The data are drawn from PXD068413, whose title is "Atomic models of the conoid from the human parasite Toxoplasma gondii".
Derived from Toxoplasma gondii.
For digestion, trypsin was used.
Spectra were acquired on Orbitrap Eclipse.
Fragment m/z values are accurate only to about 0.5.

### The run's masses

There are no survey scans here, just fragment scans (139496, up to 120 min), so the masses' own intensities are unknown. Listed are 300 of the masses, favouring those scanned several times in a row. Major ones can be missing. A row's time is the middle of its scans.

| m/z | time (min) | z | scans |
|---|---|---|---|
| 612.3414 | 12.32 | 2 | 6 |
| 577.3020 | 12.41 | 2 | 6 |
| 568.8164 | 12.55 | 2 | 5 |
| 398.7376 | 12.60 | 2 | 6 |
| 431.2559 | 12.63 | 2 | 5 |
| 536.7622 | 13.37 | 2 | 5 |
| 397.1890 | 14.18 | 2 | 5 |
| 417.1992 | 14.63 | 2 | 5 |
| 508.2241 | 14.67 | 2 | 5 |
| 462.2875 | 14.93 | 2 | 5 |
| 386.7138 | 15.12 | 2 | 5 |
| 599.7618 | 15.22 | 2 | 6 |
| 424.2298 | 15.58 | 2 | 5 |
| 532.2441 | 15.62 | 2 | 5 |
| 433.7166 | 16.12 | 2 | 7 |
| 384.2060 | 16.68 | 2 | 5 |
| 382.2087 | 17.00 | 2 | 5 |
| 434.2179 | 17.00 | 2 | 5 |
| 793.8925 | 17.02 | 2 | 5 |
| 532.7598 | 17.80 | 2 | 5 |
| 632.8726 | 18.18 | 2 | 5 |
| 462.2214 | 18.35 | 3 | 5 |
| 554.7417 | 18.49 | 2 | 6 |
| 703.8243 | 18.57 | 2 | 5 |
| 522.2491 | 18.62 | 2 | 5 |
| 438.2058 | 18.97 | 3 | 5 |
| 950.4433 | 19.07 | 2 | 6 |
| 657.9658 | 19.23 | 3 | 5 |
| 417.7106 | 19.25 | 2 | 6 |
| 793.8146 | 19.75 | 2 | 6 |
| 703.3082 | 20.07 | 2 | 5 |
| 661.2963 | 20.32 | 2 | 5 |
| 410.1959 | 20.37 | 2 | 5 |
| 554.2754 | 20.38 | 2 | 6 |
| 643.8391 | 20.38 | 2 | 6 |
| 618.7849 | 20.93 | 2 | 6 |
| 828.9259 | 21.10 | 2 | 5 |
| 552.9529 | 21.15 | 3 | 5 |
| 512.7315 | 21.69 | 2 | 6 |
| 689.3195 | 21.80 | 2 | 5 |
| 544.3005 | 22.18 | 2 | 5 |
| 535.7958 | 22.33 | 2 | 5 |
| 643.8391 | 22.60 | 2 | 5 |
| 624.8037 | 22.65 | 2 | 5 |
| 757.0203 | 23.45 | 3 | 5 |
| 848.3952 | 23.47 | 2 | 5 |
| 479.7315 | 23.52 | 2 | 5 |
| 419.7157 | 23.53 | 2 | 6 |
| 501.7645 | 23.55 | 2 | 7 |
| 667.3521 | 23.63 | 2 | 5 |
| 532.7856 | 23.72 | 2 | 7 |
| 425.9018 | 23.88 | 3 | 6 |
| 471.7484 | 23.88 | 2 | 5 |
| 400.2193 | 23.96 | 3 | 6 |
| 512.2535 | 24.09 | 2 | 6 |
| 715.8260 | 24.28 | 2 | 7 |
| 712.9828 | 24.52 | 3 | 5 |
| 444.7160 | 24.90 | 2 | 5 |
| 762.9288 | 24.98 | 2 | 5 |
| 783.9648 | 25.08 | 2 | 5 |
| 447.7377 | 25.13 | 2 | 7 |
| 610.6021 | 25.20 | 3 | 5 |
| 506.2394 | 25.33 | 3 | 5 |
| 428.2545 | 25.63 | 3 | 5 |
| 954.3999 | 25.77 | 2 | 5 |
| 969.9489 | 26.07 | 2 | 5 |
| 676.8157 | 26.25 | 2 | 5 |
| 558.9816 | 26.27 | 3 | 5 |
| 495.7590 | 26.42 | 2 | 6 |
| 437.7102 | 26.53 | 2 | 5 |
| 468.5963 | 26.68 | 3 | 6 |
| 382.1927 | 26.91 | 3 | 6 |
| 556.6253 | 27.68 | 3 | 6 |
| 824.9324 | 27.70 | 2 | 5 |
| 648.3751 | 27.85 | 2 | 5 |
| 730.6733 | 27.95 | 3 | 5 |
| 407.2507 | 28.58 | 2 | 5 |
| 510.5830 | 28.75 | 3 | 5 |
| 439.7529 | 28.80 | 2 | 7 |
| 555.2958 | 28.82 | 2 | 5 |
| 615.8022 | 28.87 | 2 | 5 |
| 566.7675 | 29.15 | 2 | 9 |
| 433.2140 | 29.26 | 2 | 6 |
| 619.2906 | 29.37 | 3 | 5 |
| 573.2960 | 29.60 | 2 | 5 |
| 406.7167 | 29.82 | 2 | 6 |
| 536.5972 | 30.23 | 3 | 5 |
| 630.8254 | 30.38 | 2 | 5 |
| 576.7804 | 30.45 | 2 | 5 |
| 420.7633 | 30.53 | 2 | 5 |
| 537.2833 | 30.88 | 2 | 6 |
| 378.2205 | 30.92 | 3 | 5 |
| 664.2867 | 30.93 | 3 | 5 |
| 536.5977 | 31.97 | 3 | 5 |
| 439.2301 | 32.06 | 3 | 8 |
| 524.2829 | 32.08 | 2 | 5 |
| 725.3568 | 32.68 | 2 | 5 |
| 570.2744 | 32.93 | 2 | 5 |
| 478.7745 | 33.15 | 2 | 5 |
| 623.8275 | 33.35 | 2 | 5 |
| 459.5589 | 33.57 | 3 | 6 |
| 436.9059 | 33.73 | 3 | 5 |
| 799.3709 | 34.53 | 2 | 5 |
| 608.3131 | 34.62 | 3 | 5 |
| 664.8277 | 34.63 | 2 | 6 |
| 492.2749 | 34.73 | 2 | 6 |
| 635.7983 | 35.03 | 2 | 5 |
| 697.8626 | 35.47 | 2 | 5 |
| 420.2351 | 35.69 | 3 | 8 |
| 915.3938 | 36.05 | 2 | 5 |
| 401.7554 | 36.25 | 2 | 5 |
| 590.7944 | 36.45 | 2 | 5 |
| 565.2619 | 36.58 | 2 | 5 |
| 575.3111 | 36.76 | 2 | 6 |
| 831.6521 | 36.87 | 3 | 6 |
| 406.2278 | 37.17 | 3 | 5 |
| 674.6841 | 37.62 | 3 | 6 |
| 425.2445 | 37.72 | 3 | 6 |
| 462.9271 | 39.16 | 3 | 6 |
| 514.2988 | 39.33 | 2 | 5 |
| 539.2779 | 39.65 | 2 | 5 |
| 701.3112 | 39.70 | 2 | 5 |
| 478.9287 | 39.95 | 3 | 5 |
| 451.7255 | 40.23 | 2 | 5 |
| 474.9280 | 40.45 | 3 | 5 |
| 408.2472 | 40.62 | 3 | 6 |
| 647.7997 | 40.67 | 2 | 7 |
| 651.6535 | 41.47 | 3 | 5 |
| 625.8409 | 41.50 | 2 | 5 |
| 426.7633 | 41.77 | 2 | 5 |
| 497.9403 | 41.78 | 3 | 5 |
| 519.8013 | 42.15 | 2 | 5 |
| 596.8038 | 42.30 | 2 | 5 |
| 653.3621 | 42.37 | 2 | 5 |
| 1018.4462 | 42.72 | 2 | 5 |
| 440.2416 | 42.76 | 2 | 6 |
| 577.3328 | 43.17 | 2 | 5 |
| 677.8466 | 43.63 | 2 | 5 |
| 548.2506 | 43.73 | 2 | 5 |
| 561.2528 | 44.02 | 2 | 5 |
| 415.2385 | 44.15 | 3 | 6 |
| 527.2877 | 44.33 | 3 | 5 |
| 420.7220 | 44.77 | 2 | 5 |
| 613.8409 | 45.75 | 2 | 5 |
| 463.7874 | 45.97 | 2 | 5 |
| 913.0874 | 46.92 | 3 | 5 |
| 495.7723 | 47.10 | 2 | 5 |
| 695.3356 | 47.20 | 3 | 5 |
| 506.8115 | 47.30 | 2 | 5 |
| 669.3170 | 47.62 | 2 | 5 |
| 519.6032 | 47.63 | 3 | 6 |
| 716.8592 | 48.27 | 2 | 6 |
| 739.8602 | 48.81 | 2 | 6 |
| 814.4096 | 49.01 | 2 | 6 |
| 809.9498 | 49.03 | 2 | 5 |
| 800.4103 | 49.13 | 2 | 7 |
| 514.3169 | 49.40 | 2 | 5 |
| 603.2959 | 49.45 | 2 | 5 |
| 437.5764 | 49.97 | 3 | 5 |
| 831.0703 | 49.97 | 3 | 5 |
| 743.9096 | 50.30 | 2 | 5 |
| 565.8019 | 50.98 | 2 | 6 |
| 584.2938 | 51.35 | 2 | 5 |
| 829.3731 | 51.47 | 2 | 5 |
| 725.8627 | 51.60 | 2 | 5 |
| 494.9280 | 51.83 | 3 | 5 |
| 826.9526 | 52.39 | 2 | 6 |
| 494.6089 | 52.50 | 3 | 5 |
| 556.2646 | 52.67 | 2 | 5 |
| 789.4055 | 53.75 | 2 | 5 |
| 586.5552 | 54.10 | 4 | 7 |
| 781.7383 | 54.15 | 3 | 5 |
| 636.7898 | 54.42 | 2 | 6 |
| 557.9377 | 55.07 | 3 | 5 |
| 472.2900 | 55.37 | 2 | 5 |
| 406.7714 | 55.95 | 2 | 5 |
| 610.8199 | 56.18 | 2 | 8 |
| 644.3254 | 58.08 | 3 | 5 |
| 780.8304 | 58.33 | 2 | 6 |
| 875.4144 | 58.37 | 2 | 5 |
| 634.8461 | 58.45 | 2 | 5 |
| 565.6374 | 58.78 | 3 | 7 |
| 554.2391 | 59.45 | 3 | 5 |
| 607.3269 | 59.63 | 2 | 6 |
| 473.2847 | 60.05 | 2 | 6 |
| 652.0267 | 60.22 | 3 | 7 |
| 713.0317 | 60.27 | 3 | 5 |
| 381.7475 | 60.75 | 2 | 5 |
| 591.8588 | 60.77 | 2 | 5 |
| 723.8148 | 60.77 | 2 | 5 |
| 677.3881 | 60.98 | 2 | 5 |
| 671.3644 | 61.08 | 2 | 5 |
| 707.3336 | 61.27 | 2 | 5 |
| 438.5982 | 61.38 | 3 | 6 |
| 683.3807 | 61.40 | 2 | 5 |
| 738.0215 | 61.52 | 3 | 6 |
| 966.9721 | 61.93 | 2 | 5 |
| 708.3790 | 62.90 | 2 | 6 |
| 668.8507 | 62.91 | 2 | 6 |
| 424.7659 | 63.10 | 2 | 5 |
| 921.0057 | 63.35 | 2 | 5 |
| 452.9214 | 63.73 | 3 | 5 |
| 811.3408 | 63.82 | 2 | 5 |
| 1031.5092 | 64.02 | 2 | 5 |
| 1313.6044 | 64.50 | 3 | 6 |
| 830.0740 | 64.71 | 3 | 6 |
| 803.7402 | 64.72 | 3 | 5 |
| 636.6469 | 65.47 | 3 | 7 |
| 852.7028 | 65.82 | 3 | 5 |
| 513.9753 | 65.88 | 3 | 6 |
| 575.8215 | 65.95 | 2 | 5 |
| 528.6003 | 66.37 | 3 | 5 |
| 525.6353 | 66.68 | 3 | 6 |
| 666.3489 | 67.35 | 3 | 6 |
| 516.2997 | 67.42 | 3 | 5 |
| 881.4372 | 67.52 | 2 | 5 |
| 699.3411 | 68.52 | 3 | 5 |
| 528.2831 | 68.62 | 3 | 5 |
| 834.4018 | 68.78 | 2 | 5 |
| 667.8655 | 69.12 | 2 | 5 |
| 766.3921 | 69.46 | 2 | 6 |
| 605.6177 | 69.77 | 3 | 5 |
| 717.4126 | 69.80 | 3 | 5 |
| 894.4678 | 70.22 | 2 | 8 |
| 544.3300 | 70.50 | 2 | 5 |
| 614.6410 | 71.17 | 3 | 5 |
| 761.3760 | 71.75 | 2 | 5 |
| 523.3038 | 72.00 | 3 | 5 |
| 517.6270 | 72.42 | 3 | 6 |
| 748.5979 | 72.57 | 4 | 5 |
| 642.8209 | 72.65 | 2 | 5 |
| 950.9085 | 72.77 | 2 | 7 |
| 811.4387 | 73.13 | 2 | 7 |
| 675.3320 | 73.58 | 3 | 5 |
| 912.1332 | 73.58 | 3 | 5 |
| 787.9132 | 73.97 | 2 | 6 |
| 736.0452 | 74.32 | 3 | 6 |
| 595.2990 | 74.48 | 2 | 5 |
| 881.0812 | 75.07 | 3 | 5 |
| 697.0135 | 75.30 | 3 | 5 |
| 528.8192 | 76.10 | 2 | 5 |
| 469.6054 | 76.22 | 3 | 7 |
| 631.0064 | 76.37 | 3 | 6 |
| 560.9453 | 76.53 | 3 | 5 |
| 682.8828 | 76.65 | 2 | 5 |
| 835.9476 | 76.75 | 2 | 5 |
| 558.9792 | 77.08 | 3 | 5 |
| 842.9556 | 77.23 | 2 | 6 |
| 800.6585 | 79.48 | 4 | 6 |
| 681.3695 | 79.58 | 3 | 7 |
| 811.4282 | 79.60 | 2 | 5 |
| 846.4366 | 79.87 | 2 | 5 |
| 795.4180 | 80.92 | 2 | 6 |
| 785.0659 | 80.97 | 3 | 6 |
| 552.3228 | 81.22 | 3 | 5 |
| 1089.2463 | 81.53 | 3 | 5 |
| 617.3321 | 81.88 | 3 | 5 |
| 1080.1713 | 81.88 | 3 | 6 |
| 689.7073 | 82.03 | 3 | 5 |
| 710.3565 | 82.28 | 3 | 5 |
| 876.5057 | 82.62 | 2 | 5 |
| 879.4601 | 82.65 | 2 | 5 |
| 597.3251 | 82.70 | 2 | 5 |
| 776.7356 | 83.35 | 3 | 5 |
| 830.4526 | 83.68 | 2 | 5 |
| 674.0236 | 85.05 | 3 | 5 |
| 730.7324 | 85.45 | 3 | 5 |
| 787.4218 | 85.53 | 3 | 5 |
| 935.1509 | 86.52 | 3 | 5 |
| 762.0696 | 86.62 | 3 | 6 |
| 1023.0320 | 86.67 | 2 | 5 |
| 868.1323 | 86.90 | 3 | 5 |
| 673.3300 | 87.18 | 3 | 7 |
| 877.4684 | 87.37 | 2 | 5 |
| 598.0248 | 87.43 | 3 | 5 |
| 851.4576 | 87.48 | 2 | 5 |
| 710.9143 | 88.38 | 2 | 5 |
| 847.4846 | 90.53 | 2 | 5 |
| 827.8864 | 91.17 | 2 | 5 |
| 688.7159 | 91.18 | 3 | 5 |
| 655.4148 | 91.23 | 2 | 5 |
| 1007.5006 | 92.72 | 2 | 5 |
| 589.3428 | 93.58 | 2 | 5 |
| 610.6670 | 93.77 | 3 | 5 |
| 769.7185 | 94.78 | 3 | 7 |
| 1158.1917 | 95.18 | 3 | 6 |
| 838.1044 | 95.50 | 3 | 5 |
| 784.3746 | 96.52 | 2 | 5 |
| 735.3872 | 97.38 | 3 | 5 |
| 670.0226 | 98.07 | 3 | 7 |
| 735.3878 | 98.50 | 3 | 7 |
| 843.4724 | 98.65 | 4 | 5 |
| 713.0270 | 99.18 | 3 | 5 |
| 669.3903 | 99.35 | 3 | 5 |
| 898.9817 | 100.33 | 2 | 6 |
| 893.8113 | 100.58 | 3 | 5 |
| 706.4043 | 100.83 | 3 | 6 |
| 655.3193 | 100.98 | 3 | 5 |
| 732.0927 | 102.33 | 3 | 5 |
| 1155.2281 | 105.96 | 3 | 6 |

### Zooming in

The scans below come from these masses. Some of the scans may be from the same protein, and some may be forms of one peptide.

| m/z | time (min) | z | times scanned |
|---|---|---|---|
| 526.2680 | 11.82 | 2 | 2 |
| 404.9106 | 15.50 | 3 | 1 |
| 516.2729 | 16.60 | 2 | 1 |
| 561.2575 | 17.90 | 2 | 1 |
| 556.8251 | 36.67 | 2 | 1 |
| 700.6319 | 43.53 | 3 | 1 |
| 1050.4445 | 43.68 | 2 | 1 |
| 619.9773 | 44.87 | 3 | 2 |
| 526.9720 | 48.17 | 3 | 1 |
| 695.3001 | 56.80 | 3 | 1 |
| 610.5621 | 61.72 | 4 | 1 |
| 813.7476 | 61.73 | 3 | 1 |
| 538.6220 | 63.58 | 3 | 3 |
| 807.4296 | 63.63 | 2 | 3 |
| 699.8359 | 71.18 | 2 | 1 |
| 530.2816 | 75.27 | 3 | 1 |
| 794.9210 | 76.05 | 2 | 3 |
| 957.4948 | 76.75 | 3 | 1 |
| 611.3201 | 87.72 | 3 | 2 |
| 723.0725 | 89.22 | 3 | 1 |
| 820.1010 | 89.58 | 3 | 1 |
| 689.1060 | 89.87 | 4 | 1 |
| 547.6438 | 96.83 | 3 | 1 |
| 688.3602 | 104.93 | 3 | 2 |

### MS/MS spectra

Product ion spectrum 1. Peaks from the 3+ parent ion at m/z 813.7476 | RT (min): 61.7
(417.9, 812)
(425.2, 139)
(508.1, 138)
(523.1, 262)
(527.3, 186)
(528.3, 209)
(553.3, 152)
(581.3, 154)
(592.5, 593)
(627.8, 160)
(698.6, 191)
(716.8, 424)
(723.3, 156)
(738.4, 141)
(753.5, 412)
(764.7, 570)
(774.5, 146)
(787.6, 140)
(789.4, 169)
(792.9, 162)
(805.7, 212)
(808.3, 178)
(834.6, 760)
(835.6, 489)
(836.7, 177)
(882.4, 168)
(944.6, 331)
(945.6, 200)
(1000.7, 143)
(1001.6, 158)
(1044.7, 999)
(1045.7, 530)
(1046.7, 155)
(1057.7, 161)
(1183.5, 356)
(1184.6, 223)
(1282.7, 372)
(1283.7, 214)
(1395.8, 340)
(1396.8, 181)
Candidates, best first:
1. TGNETHEIGEDVLPLPGVHTPAR, fairly high, 90%
Peaks accounted for: {"y8": 834.6, "y8²⁺": 417.9, "y10": 1044.7, "y10²⁺": 523.1, "y20³⁺": 723.3, "b8": 882.4, "b11": 1183.5, "b11²⁺": 592.5, "b12": 1282.7, "b13": 1395.8, "b13²⁺": 698.6, "y8 M+1": 835.6, "y10 M+1": 1045.7, "b11 M+1": 1184.6, "b12 M+1": 1283.7, "b13 M+1": 1396.8}

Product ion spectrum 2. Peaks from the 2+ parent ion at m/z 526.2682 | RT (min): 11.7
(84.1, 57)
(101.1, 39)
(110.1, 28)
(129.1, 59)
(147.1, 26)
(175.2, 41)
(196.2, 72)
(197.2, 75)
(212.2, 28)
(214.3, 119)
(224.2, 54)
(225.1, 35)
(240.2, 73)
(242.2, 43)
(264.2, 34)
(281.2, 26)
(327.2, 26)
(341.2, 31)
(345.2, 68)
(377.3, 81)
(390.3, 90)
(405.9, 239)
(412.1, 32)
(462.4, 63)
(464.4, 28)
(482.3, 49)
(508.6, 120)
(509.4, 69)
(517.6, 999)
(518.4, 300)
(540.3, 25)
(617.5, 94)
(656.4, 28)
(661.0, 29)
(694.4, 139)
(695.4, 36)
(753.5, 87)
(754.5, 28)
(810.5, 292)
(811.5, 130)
Candidates, best first:
1. QLGPEHSQR, high, 99%
Peaks accounted for: {"y1": 175.2, "y3": 390.3, "y4²⁺": 264.2, "y5": 656.4, "y6": 753.5, "y6²⁺": 377.3, "y7": 810.5, "y7²⁺": 405.9, "y8²⁺": 462.4, "b2": 242.2, "y4-H2O": 509.4, "b2-H2O": 224.2, "b3-H2O": 281.2, "a1": 101.1, "a2": 214.3, "prec-H2O²⁺": 517.6, "H immonium": 110.1, "y6 M+1": 754.5, "y7 M+1": 811.5}

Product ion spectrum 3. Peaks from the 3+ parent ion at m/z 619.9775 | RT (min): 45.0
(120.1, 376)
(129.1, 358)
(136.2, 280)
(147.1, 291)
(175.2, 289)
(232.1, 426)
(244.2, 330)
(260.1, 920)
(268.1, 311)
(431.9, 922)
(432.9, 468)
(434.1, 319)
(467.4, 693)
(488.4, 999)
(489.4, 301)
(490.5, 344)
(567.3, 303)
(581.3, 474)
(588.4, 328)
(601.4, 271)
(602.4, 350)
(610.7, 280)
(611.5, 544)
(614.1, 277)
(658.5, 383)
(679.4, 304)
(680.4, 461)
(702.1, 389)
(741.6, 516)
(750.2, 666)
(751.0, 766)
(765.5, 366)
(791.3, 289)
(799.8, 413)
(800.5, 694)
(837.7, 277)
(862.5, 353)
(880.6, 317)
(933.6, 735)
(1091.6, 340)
Candidates, best first:
1. VC[Carbamidomethyl]VPSHSGTPGVVFETGK, high, 99%
Peaks accounted for: {"y1": 147.1, "y5": 581.3, "y6": 680.4, "y9": 933.6, "y9²⁺": 467.4, "y11": 1091.6, "y13²⁺": 658.5, "y14²⁺": 702.1, "y15²⁺": 750.2, "y16²⁺": 799.8, "b2": 260.1, "y1-H2O": 129.1, "a2": 232.1, "y16-H2O²⁺ or y16-NH3²⁺": 791.3, "prec-H2O³⁺": 614.1, "F immonium": 120.1}

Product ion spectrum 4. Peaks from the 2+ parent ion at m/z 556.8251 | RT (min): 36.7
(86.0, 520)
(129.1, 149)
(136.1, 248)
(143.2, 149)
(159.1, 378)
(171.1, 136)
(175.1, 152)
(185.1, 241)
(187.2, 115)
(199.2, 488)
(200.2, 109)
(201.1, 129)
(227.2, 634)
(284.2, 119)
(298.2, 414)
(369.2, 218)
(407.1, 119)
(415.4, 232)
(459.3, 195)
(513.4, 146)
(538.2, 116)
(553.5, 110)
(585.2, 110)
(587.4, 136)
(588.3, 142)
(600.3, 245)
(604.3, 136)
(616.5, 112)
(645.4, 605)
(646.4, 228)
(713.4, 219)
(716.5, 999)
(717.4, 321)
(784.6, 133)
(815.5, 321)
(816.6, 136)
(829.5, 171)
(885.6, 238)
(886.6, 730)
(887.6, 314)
Candidates, best first:
1. LLAVAGEAAAAR, high, 99%
Peaks accounted for: {"y1": 175.1, "y5": 459.3, "y6": 588.3, "y7": 645.4, "y8": 716.5, "y9": 815.5, "y10": 886.6, "b2": 227.2, "b3": 298.2, "a2": 199.2, "y7 M+1": 646.4, "y8 M+1": 717.4, "y9 M+1": 816.6, "y10 M+1": 887.6}

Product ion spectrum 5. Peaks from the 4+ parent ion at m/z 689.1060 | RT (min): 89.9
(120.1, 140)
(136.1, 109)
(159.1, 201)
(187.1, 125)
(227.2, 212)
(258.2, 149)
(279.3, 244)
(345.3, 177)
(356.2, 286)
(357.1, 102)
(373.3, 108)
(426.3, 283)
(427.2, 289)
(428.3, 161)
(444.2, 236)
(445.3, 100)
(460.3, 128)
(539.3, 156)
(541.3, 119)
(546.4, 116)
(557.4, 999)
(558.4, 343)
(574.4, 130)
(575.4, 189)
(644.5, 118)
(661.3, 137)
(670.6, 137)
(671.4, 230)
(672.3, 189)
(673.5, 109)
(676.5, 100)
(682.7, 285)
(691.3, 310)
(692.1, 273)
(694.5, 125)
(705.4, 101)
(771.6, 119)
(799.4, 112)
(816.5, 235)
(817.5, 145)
Candidates, best first: no reliable match

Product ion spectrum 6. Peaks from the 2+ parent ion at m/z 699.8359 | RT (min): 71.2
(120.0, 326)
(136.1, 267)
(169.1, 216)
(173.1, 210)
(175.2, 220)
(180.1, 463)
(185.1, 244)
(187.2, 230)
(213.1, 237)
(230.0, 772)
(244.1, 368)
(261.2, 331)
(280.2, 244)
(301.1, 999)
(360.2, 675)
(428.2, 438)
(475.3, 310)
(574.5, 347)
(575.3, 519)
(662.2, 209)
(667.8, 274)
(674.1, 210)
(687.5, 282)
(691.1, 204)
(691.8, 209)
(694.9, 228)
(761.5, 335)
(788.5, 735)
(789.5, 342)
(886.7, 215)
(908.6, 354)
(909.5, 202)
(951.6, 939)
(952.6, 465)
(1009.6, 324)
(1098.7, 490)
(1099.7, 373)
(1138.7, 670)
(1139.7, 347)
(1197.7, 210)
Candidates, best first:
1. DNAFYTLVDGQR, high, 99%
Peaks accounted for: {"y1": 175.2, "y3": 360.2, "y4": 475.3, "y5": 574.5, "y6": 687.5, "y7": 788.5, "y8": 951.6, "y9": 1098.7, "b2": 230.0, "b3": 301.1, "b2-NH3": 213.1, "prec-H2O²⁺": 691.1, "prec-NH3²⁺": 691.8, "F immonium": 120.0, "Y immonium": 136.1, "y7 M+1": 789.5, "y8 M+1": 952.6, "y9 M+1": 1099.7}

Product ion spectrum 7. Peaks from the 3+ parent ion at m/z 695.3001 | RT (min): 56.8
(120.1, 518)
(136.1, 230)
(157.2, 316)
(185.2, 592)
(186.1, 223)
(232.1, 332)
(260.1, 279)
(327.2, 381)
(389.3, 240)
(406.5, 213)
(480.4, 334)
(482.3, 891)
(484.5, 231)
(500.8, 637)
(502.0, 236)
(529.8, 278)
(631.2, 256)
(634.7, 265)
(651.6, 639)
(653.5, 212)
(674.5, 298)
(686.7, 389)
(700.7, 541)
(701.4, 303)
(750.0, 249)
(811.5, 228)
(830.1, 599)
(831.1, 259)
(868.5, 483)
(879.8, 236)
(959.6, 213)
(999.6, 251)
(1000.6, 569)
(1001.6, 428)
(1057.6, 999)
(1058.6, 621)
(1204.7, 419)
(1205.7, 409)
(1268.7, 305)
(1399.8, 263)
Candidates, best first:
1. DPNVC[Carbamidomethyl]VMGEDVGHYGGSYK, high, 99%
Peaks accounted for: {"y6": 674.5, "y7": 811.5, "y7²⁺": 406.5, "y8": 868.5, "y9²⁺": 484.5, "y12": 1268.7, "y12²⁺": 634.7, "y13": 1399.8, "y13²⁺": 700.7, "y14²⁺": 750.0, "y15²⁺": 830.1, "y16²⁺": 879.8, "b3": 327.2, "a2": 185.2, "Y immonium": 136.1}

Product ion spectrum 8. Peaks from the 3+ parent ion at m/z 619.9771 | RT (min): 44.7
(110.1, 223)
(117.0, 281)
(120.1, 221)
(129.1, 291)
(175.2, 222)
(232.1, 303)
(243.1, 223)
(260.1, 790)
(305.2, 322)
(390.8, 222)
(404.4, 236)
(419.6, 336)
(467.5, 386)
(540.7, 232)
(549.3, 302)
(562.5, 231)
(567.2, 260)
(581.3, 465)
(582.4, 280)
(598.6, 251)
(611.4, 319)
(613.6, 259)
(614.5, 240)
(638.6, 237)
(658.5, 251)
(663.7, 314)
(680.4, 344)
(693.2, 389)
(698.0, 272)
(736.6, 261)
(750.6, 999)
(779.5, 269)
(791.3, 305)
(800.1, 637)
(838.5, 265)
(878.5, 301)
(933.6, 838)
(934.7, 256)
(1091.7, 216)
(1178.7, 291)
The same precursor as scan 3 and at about the same time. The peaks in common include that scan's y5, y6, y9, y9²⁺, y11, y13²⁺, y15²⁺ and y16²⁺.
Candidates, best first:
1. VC[Carbamidomethyl]VPSHSGTPGVVFETGK, high, 99%
Peaks accounted for: {"y3": 305.2, "y5": 581.3, "y6": 680.4, "y7": 779.5, "y9": 933.6, "y9²⁺": 467.5, "y11": 1091.7, "y13²⁺": 658.5, "y15²⁺": 750.6, "y16²⁺": 800.1, "b2": 260.1, "b11²⁺": 540.7, "y1-H2O": 129.1, "a2": 232.1, "y12 or b12": 1178.7, "H immonium": 110.1, "F immonium": 120.1, "y9 M+1": 934.7}

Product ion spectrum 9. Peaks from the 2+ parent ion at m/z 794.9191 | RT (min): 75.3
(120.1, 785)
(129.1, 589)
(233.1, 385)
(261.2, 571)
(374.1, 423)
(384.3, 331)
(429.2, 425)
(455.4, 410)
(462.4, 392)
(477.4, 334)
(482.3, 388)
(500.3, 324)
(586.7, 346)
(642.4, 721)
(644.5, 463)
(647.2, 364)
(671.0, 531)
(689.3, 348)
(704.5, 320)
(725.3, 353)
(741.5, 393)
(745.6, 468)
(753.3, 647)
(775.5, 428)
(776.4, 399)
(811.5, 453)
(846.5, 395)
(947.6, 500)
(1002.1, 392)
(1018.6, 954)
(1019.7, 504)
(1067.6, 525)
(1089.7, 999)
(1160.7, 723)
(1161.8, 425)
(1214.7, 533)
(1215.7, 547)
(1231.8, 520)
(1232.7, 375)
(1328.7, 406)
Candidates, best first:
1. GSAAAAAAATAALESISR, high, 99%
Peaks accounted for: {"y4": 462.4, "y6": 704.5, "y7": 775.5, "y8": 846.5, "y9": 947.6, "y10": 1018.6, "y11": 1089.7, "y12": 1160.7, "y13": 1231.8, "b6": 429.2, "b7": 500.3, "b9": 642.4, "b15": 1214.7, "b7-H2O": 482.3, "y10 M+1": 1019.7, "y12 M+1": 1161.8, "y13 M+1": 1232.7}

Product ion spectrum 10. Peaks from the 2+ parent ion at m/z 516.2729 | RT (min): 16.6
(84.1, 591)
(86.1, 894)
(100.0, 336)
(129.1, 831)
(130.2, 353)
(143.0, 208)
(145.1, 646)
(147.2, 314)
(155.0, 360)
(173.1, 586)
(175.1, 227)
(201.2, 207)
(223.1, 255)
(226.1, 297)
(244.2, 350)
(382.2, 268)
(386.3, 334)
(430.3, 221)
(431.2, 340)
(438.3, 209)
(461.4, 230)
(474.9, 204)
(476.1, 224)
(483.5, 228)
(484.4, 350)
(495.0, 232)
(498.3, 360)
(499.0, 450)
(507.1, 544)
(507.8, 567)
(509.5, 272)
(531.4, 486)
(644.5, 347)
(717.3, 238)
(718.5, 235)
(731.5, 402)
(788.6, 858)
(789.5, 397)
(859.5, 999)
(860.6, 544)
Candidates, best first:
1. ATAGSLTDAPK, high, 99%
Peaks accounted for: {"y1": 147.2, "y4": 430.3, "y5": 531.4, "y6": 644.5, "y7": 731.5, "y8": 788.6, "y9": 859.5, "b2": 173.1, "b8": 717.3, "y1-H2O": 129.1, "b3-H2O": 226.1, "b6-H2O": 483.5, "a2": 145.1, "y2 or b3": 244.2, "prec-H2O²⁺": 507.1, "L/I immonium": 86.1, "y8 M+1": 789.5, "y9 M+1": 860.6}

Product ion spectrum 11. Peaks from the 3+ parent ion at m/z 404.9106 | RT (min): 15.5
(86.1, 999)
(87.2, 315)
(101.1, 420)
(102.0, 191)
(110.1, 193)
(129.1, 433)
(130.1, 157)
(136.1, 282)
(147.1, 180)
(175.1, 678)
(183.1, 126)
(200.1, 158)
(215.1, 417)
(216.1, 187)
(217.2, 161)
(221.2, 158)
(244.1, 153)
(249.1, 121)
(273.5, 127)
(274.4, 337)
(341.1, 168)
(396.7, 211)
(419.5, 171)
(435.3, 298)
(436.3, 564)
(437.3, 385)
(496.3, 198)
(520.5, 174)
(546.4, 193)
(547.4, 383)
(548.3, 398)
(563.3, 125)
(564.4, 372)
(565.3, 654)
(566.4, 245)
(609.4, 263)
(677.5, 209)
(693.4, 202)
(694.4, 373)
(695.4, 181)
Candidates, best first: no confident match

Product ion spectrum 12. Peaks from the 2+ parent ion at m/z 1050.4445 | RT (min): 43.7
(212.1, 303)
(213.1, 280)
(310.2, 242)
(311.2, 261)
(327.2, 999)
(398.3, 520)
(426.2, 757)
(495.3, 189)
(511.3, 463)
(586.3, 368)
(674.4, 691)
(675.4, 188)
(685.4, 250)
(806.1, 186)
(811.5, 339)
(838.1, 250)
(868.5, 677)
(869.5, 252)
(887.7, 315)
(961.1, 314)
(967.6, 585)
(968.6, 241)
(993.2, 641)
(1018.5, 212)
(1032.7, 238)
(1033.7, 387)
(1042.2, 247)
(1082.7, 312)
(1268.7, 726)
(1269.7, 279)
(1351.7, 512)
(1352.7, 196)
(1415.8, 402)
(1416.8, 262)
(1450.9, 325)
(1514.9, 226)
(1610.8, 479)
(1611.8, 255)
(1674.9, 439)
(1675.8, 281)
Relative to scan 7, this peptide measures about 16.00 Da heavier. Recurring here: that scan's b3, y6, y7, y8 and y12. Shifted by that mass, divided by the ion's charge: that scan's y13 to 1415.8, y15²⁺ to 838.1, y16²⁺ to 887.7.
Candidates, best first:
1. DPNVC[Carbamidomethyl]VM[Oxidation]GEDVGHYGGSYK, high, 99%
Peaks accounted for: {"y5": 511.3, "y6": 674.4, "y7": 811.5, "y8": 868.5, "y9": 967.6, "y10": 1082.7, "y12": 1268.7, "y13": 1415.8, "y14": 1514.9, "y15": 1674.9, "y15²⁺": 838.1, "y16²⁺": 887.7, "y18²⁺": 993.2, "b3": 327.2, "b4": 426.2, "b5": 586.3, "b6": 685.4, "b9": 1018.5, "a4": 398.3, "b3-NH3 or y2": 310.2, "y6 M+1": 675.4, "y8 M+1": 869.5, "y9 M+1": 968.6, "y12 M+1": 1269.7, "y13 M+1": 1416.8, "y15 M+1": 1675.8}

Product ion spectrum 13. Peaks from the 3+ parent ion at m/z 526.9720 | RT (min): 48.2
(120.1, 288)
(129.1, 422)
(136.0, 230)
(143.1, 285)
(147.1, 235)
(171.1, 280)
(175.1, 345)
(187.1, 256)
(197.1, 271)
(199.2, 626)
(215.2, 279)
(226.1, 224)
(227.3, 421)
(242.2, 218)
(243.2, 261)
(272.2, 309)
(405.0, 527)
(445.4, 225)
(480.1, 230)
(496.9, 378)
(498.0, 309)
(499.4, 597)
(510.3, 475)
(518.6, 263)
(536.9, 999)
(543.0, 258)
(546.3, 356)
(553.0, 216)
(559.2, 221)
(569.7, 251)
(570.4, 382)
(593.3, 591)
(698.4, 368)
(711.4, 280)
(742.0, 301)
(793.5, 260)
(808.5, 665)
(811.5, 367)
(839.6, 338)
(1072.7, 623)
Candidates, best first:
1. RQIYQSIFPISVK, very low, 15%
2. GREGPNGLVAKNLPR isolated at M+1, very low, 10%
More than one peptide fits the precursor and some of the fragments.
Peaks accounted for under the best match: {"y1": 147.1, "b2²⁺": 143.1, "b7²⁺": 445.4, "b8²⁺": 518.6, "a1 or y1-H2O": 129.1, "F immonium": 120.1, "Y immonium": 136.0}

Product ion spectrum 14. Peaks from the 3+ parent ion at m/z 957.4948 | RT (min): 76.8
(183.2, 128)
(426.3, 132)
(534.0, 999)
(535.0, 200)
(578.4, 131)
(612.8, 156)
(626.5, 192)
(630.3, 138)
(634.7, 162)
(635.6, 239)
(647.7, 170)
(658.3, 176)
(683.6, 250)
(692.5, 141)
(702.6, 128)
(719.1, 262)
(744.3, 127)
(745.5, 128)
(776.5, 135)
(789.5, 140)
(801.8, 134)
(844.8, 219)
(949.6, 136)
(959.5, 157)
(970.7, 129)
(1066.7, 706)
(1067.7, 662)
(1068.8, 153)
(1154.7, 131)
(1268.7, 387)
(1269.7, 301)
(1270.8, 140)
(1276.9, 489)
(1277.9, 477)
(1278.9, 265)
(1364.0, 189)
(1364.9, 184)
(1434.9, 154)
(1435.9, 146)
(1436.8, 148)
Candidates, best first:
1. TLGPGVHSSSAC[Carbamidomethyl]NPAASPLPPLALAEVEK, fairly high, 90%
Peaks accounted for: {"y10": 1066.7, "y10²⁺": 534.0, "y12": 1276.9, "y13": 1364.0, "y14": 1434.9, "b5": 426.3, "b12": 1154.7, "b13": 1268.7, "b14²⁺": 683.6, "b15": 1436.8, "b15²⁺": 719.1, "b13 M+1": 1269.7, "y12 M+1": 1277.9, "y13 M+1": 1364.9, "y14 M+1": 1435.9}

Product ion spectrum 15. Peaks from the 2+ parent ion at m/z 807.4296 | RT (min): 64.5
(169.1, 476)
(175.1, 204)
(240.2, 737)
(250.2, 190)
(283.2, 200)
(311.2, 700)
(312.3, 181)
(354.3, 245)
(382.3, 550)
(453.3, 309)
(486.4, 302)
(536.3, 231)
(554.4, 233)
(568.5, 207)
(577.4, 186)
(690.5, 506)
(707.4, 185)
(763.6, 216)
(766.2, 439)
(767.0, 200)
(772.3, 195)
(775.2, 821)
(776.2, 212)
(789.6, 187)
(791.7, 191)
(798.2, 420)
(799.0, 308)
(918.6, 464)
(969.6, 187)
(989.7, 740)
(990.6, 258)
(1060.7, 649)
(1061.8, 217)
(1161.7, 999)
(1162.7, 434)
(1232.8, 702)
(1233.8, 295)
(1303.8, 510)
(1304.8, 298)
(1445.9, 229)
Candidates, best first:
1. APAAAATAALDLTTEAR, high, 99%
Peaks accounted for: {"y1": 175.1, "y5": 577.4, "y6": 690.5, "y8": 918.6, "y9": 989.7, "y10": 1060.7, "y11": 1161.7, "y12": 1232.8, "y13": 1303.8, "y15": 1445.9, "y16²⁺": 772.3, "b2": 169.1, "b3": 240.2, "b4": 311.2, "b5": 382.3, "b6": 453.3, "b7": 554.4, "b7-H2O": 536.3, "b10-H2O": 791.7, "a4": 283.2, "a5": 354.3, "prec-H2O²⁺": 798.2, "y9 M+1": 990.6, "y10 M+1": 1061.8, "y11 M+1": 1162.7, "y12 M+1": 1233.8, "y13 M+1": 1304.8}

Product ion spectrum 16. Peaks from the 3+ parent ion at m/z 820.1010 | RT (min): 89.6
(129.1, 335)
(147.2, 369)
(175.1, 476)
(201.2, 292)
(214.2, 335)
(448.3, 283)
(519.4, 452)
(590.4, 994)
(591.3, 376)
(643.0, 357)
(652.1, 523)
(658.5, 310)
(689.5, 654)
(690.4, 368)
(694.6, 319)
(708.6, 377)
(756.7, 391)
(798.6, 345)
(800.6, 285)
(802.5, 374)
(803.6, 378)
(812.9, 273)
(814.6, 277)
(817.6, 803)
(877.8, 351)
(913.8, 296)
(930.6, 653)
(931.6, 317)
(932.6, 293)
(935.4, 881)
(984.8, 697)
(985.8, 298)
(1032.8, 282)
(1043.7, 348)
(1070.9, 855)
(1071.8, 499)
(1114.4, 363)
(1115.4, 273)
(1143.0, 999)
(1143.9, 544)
Candidates, best first:
1. SSGSGDVDELRQALLLQVAAAETK, high, 99%
Peaks accounted for: {"y1": 147.2, "y4": 448.3, "y5": 519.4, "y7": 689.5, "y8": 817.6, "y9": 930.6, "y10": 1043.7, "y14²⁺": 756.7, "y16²⁺": 877.8, "y18²⁺": 984.8, "y20²⁺": 1070.9, "y21²⁺": 1114.4, "y22²⁺": 1143.0, "b2": 175.1, "b13²⁺": 652.1, "b14²⁺": 708.6, "y1-H2O": 129.1, "y8-NH3": 800.6, "b3-H2O": 214.2, "b13-H2O²⁺": 643.0, "b21-H2O²⁺": 1032.8, "y6 or b7": 590.4, "y17²⁺ or b18²⁺": 935.4, "y7 M+1": 690.4, "y9 M+1": 931.6}

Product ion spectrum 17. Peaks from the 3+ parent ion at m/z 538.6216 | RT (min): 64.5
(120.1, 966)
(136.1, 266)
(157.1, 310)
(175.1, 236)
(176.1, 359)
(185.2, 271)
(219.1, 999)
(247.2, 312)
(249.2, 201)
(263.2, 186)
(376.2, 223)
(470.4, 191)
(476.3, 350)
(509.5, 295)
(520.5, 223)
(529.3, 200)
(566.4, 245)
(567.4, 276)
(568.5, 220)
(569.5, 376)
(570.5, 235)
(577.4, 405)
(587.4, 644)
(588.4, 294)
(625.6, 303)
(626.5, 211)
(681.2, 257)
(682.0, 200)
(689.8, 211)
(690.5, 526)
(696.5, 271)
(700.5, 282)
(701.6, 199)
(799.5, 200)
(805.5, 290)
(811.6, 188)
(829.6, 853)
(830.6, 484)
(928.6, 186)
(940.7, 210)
Same neutral mass as scan 15, in a different charge state and at about the same time. Recurring here: scan 15's y1, y5 and y6.
Candidates, best first:
1. APAAAATAALDLTTEAR, fairly high, 90%
Peaks accounted for: {"y1": 175.1, "y4": 476.3, "y5": 577.4, "y6": 690.5, "y7": 805.5, "b8": 625.6, "b9": 696.5, "y1-H2O": 157.1}

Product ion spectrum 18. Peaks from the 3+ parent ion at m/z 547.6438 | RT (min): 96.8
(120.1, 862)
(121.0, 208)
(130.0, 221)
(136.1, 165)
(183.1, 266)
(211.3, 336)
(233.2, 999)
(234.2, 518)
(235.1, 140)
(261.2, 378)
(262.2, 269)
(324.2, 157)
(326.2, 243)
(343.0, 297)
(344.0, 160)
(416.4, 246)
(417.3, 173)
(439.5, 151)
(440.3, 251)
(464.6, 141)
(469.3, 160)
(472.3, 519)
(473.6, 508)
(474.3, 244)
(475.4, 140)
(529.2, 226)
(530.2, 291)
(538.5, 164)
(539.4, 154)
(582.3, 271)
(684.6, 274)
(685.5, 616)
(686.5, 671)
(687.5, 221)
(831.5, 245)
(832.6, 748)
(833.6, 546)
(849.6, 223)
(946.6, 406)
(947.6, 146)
Candidates, best first:
1. EEIPLLPYTLPLDK, high, 99%
Peaks accounted for: {"y2": 262.2, "y4": 472.3, "y6": 686.5, "y7": 849.6, "y8": 946.6, "y8²⁺": 473.6, "y9²⁺": 530.2, "b4": 469.3, "b5": 582.3, "b9²⁺": 529.2, "y7-H2O": 831.5, "y7-H2O²⁺": 416.4, "Y immonium": 136.1, "y6 M+1": 687.5, "y8 M+1": 947.6}

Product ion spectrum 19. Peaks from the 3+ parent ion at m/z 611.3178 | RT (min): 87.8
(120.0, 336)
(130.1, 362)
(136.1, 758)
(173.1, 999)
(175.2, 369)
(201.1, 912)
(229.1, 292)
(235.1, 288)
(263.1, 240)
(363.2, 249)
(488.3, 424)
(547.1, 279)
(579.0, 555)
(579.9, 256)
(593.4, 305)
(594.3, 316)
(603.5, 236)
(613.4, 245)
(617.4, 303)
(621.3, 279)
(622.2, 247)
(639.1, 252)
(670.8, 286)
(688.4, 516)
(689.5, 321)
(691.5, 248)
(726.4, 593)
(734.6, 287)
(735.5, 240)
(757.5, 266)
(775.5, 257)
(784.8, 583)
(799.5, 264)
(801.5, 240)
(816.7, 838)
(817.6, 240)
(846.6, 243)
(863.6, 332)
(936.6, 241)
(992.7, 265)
Candidates, best first:
1. SLYQALHM[Oxidation]ALAEELAR, high, 99%
Peaks accounted for: {"y1": 175.2, "y4": 488.3, "y5": 617.4, "y6": 688.4, "y7": 801.5, "y10²⁺": 579.0, "y12²⁺": 670.8, "y14²⁺": 816.7, "b2": 201.1, "y2-NH3": 229.1, "a2": 173.1, "Y immonium": 136.1}

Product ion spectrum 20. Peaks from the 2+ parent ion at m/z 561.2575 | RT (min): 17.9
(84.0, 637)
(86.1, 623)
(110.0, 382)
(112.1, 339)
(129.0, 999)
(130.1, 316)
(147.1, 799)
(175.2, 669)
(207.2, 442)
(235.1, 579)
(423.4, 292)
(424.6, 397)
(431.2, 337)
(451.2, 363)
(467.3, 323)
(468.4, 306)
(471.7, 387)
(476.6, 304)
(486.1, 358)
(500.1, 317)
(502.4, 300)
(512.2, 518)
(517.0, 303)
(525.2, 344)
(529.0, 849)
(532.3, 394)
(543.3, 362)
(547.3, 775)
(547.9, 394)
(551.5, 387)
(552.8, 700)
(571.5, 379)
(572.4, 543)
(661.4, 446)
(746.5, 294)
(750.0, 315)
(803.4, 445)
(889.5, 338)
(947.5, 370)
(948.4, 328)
Candidates, best first:
1. SSGSGDVDELR, high, 99%
Peaks accounted for: {"y4": 532.3, "y6": 746.5, "y7": 803.4, "y9": 947.5, "a2": 147.1, "y1 or b2": 175.2, "L/I immonium": 86.1}

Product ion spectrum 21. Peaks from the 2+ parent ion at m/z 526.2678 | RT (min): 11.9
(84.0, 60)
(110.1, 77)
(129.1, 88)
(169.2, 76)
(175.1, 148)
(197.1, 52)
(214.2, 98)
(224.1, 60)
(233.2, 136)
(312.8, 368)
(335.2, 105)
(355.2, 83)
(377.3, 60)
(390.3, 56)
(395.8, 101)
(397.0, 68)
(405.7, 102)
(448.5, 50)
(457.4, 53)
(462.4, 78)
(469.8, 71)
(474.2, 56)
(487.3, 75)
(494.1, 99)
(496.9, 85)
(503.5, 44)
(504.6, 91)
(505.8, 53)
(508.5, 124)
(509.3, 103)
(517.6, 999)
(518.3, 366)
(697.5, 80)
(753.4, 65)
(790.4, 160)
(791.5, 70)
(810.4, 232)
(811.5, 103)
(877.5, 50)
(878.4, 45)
Same precursor as scan 2 and at about the same time. Shared peaks include that scan's y1, y3, y6, y6²⁺, y7, y7²⁺ and y8²⁺.
Candidates, best first:
1. QLGPEHSQR, high, 98%
Peaks accounted for: {"y1": 175.1, "y3": 390.3, "y6": 753.4, "y6²⁺": 377.3, "y7": 810.4, "y7²⁺": 405.7, "y8²⁺": 462.4, "b8": 877.5, "b2-H2O": 224.1, "a2": 214.2, "prec-H2O²⁺": 517.6, "H immonium": 110.1, "y7 M+1": 811.5}

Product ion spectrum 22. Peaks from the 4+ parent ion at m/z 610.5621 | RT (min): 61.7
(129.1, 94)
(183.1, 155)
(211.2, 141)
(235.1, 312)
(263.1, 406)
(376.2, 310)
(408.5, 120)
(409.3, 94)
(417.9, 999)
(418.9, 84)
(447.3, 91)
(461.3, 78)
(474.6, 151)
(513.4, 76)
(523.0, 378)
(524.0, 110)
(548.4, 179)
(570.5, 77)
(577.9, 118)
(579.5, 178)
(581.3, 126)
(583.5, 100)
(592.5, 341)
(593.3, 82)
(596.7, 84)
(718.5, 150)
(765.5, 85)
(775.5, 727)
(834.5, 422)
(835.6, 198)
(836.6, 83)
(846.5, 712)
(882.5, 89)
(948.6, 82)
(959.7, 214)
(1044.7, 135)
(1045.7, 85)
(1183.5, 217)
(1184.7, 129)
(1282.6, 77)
Same neutral mass as scan 1, at another charge and at about the same time. Shared peaks include scan 1's b8, b11, b11²⁺, b12, y8, y8²⁺, y10 and y10²⁺.
Candidates, best first:
1. TGNETHEIGEDVLPLPGVHTPAR, fairly high, 90%
Peaks accounted for: {"y5": 581.3, "y8": 834.5, "y8²⁺": 417.9, "y9²⁺": 474.6, "y10": 1044.7, "y10²⁺": 523.0, "y11²⁺": 579.5, "b8": 882.5, "b11": 1183.5, "b11²⁺": 592.5, "b12": 1282.6, "y11-H2O²⁺": 570.5, "b9-H2O²⁺": 461.3, "b11-H2O²⁺": 583.5, "y8 M+1": 835.6, "y10 M+1": 1045.7, "b11 M+1": 1184.7}

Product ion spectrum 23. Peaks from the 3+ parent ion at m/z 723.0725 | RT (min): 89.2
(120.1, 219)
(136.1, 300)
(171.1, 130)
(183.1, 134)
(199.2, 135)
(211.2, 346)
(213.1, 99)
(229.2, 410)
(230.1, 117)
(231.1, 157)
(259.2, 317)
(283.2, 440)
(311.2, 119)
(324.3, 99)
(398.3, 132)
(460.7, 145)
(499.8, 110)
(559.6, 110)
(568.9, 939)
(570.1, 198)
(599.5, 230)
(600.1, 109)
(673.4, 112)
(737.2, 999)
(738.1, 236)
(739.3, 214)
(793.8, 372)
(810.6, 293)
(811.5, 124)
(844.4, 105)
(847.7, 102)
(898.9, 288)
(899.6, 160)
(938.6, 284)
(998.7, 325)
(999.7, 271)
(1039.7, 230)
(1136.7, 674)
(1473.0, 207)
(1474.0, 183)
Against scan 18, this peptide measures about 526.29 Da heavier. Shifted by that mass, divided by the ion's charge: scan 18's y4 to 998.7 (y9 here), y8 to 1473.0 (y13 here), y8²⁺ to 737.2 (y13²⁺ here), y9²⁺ to 793.8 (y14²⁺ here).
Candidates, best first:
1. EEIPLLPYTLPLDKAEVAR, fairly high, 90%
Peaks accounted for: {"y6": 673.4, "y9": 998.7, "y9²⁺": 499.8, "y13": 1473.0, "y13²⁺": 737.2, "y14²⁺": 793.8, "y16²⁺": 898.9, "y16³⁺": 599.5, "b2": 259.2, "b15²⁺": 847.7, "y2-NH3": 229.2, "a2": 231.1, "Y immonium": 136.1, "y13 M+1": 1474.0}

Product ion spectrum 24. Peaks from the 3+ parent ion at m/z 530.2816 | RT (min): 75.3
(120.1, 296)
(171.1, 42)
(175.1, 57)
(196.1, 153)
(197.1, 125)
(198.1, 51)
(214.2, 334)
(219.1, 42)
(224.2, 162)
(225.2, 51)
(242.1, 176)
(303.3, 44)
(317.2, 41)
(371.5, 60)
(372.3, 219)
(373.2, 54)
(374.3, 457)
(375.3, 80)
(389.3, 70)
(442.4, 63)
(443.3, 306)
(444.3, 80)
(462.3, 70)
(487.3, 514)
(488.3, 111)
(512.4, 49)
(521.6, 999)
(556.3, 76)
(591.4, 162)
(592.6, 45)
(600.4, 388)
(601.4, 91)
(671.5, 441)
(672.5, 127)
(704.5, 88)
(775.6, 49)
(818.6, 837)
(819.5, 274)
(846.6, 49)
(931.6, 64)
Same neutral mass as scan 9, at another charge and at about the same time. Shared peaks include scan 9's y4, y6, y7 and y8.
Candidates, best first:
1. GSAAAAAAATAALESISR, fairly high, 90%
Peaks accounted for: {"y1": 175.1, "y4": 462.3, "y5": 591.4, "y6": 704.5, "y7": 775.6, "y8": 846.6, "b10²⁺": 372.3, "b12²⁺": 443.3, "y5 M+1": 592.6}

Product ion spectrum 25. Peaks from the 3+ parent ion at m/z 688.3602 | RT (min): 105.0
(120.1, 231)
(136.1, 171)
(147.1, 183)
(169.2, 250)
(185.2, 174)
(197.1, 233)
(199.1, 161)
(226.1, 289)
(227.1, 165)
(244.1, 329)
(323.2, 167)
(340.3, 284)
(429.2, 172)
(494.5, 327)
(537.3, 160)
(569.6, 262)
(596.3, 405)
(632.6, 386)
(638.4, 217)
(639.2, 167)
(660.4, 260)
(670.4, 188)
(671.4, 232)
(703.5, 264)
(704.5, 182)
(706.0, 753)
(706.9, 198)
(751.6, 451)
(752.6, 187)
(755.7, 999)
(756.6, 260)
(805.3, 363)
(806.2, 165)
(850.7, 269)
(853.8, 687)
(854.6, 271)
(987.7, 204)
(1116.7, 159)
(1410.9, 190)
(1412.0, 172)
Candidates, best first:
1. ENNPVVFFEHVLTYNIK, high, 99%
Peaks accounted for: {"y1": 147.1, "y5": 638.4, "y6": 751.6, "y7": 850.7, "y8": 987.7, "y8²⁺": 494.5, "y9": 1116.7, "y10²⁺": 632.6, "y11": 1410.9, "y11²⁺": 706.0, "y12²⁺": 755.7, "y13²⁺": 805.3, "y14²⁺": 853.8, "y14³⁺": 569.6, "b2": 244.1, "b2-H2O": 226.1, "b3-H2O": 340.3, "F immonium": 120.1, "Y immonium": 136.1, "y6 M+1": 752.6, "y11 M+1": 1412.0}

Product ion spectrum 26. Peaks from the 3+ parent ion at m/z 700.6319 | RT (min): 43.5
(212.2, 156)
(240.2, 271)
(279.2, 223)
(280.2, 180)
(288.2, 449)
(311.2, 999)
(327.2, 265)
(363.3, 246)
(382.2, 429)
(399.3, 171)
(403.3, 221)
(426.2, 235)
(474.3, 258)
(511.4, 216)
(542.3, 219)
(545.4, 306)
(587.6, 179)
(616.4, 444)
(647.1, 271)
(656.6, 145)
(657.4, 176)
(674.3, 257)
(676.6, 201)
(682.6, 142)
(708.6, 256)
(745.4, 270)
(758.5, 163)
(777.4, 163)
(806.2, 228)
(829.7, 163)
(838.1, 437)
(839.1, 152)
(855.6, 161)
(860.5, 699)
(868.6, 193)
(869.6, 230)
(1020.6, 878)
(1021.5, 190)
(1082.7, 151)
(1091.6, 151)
Same neutral mass as scan 12, in a different charge state and at about the same time. Shared peaks include scan 12's b3, b4, y5, y6, y8, y10 and y15²⁺.
Candidates, best first:
1. DPNVC[Carbamidomethyl]VM[Oxidation]GEDVGHYGGSYK, fairly high, 90%
Peaks accounted for: {"y5": 511.4, "y6": 674.3, "y8": 868.6, "y10": 1082.7, "y13²⁺": 708.6, "y15²⁺": 838.1, "b3": 327.2, "b4": 426.2, "y6-NH3 or a6": 657.4}

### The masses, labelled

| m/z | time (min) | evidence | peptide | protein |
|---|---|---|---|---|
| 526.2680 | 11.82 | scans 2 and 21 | QLGPEHSQR | PDHE1B |
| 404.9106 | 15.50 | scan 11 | no label | - |
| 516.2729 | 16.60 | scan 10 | ATAGSLTDAPK | Transmembrane protein (S8F7W6) |
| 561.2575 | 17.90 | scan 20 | SSGSGDVDELR | GAF domain-containing protein (S8G4T1) |
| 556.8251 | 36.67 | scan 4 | LLAVAGEAAAAR | GAF domain-containing protein (S8G4T1) |
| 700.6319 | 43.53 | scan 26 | DPNVC[Carbamidomethyl]VM[Oxidation]GEDVGHYGGSYK | PDHE1B |
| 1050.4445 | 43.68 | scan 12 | DPNVC[Carbamidomethyl]VM[Oxidation]GEDVGHYGGSYK | PDHE1B |
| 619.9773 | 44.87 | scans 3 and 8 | VC[Carbamidomethyl]VPSHSGTPGVVFETGK | GAF domain-containing protein (S8G4T1) |
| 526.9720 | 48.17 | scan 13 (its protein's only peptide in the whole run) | RQIYQSIFPISVK (only a guess) | Uncharacterized protein (A0A125YGF9), if the peptide is right (rests on one peptide) |
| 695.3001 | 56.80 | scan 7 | DPNVC[Carbamidomethyl]VMGEDVGHYGGSYK | PDHE1B |
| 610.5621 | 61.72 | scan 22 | TGNETHEIGEDVLPLPGVHTPAR | GAF domain-containing protein (S8G4T1) |
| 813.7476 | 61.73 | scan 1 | TGNETHEIGEDVLPLPGVHTPAR | GAF domain-containing protein (S8G4T1) |
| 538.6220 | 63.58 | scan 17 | APAAAATAALDLTTEAR | Transmembrane protein (S8F7W6) |
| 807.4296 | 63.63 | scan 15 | APAAAATAALDLTTEAR | Transmembrane protein (S8F7W6) |
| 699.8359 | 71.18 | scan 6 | DNAFYTLVDGQR | GAF domain-containing protein (S8G4T1) |
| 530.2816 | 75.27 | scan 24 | GSAAAAAAATAALESISR | GAF domain-containing protein (S8G4T1) |
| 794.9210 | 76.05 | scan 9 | GSAAAAAAATAALESISR | GAF domain-containing protein (S8G4T1) |
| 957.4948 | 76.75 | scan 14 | TLGPGVHSSSAC[Carbamidomethyl]NPAASPLPPLALAEVEK | Transmembrane protein (S8F7W6) |
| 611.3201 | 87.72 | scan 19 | SLYQALHM[Oxidation]ALAEELAR | PDHE1B |
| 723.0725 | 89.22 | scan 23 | EEIPLLPYTLPLDKAEVAR | PDHE1B |
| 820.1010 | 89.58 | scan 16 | SSGSGDVDELRQALLLQVAAAETK | GAF domain-containing protein (S8G4T1) |
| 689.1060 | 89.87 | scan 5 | no label | - |
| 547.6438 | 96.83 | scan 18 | EEIPLLPYTLPLDK | PDHE1B |
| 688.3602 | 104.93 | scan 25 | ENNPVVFFEHVLTYNIK | PDHE1B |

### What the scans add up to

- Scans 1, 3, 4, 6, 8, 9, 16, 20, 22 and 24: 7 peptides of GAF domain-containing protein (TGME49_236510, S8G4T1). These scans cover residues 463-480, 484-495, 511-534, 717-746 and 903-925 of its 1022 residues.
- Scans 2, 7, 12, 18, 19, 21, 23, 25 and 26: 6 peptides of Pyruvate dehydrogenase complex subunit PD-HE1Beta (PDHE1B, S8EYR0). These scans cover residues 142-176, 261-269 and 301-336 of its 470 residues.
- Scans 10, 14, 15 and 17: 3 peptides of Transmembrane protein (TGME49_262560, S8F7W6). These scans cover residues 109-154 and 174-184 of its 283 residues.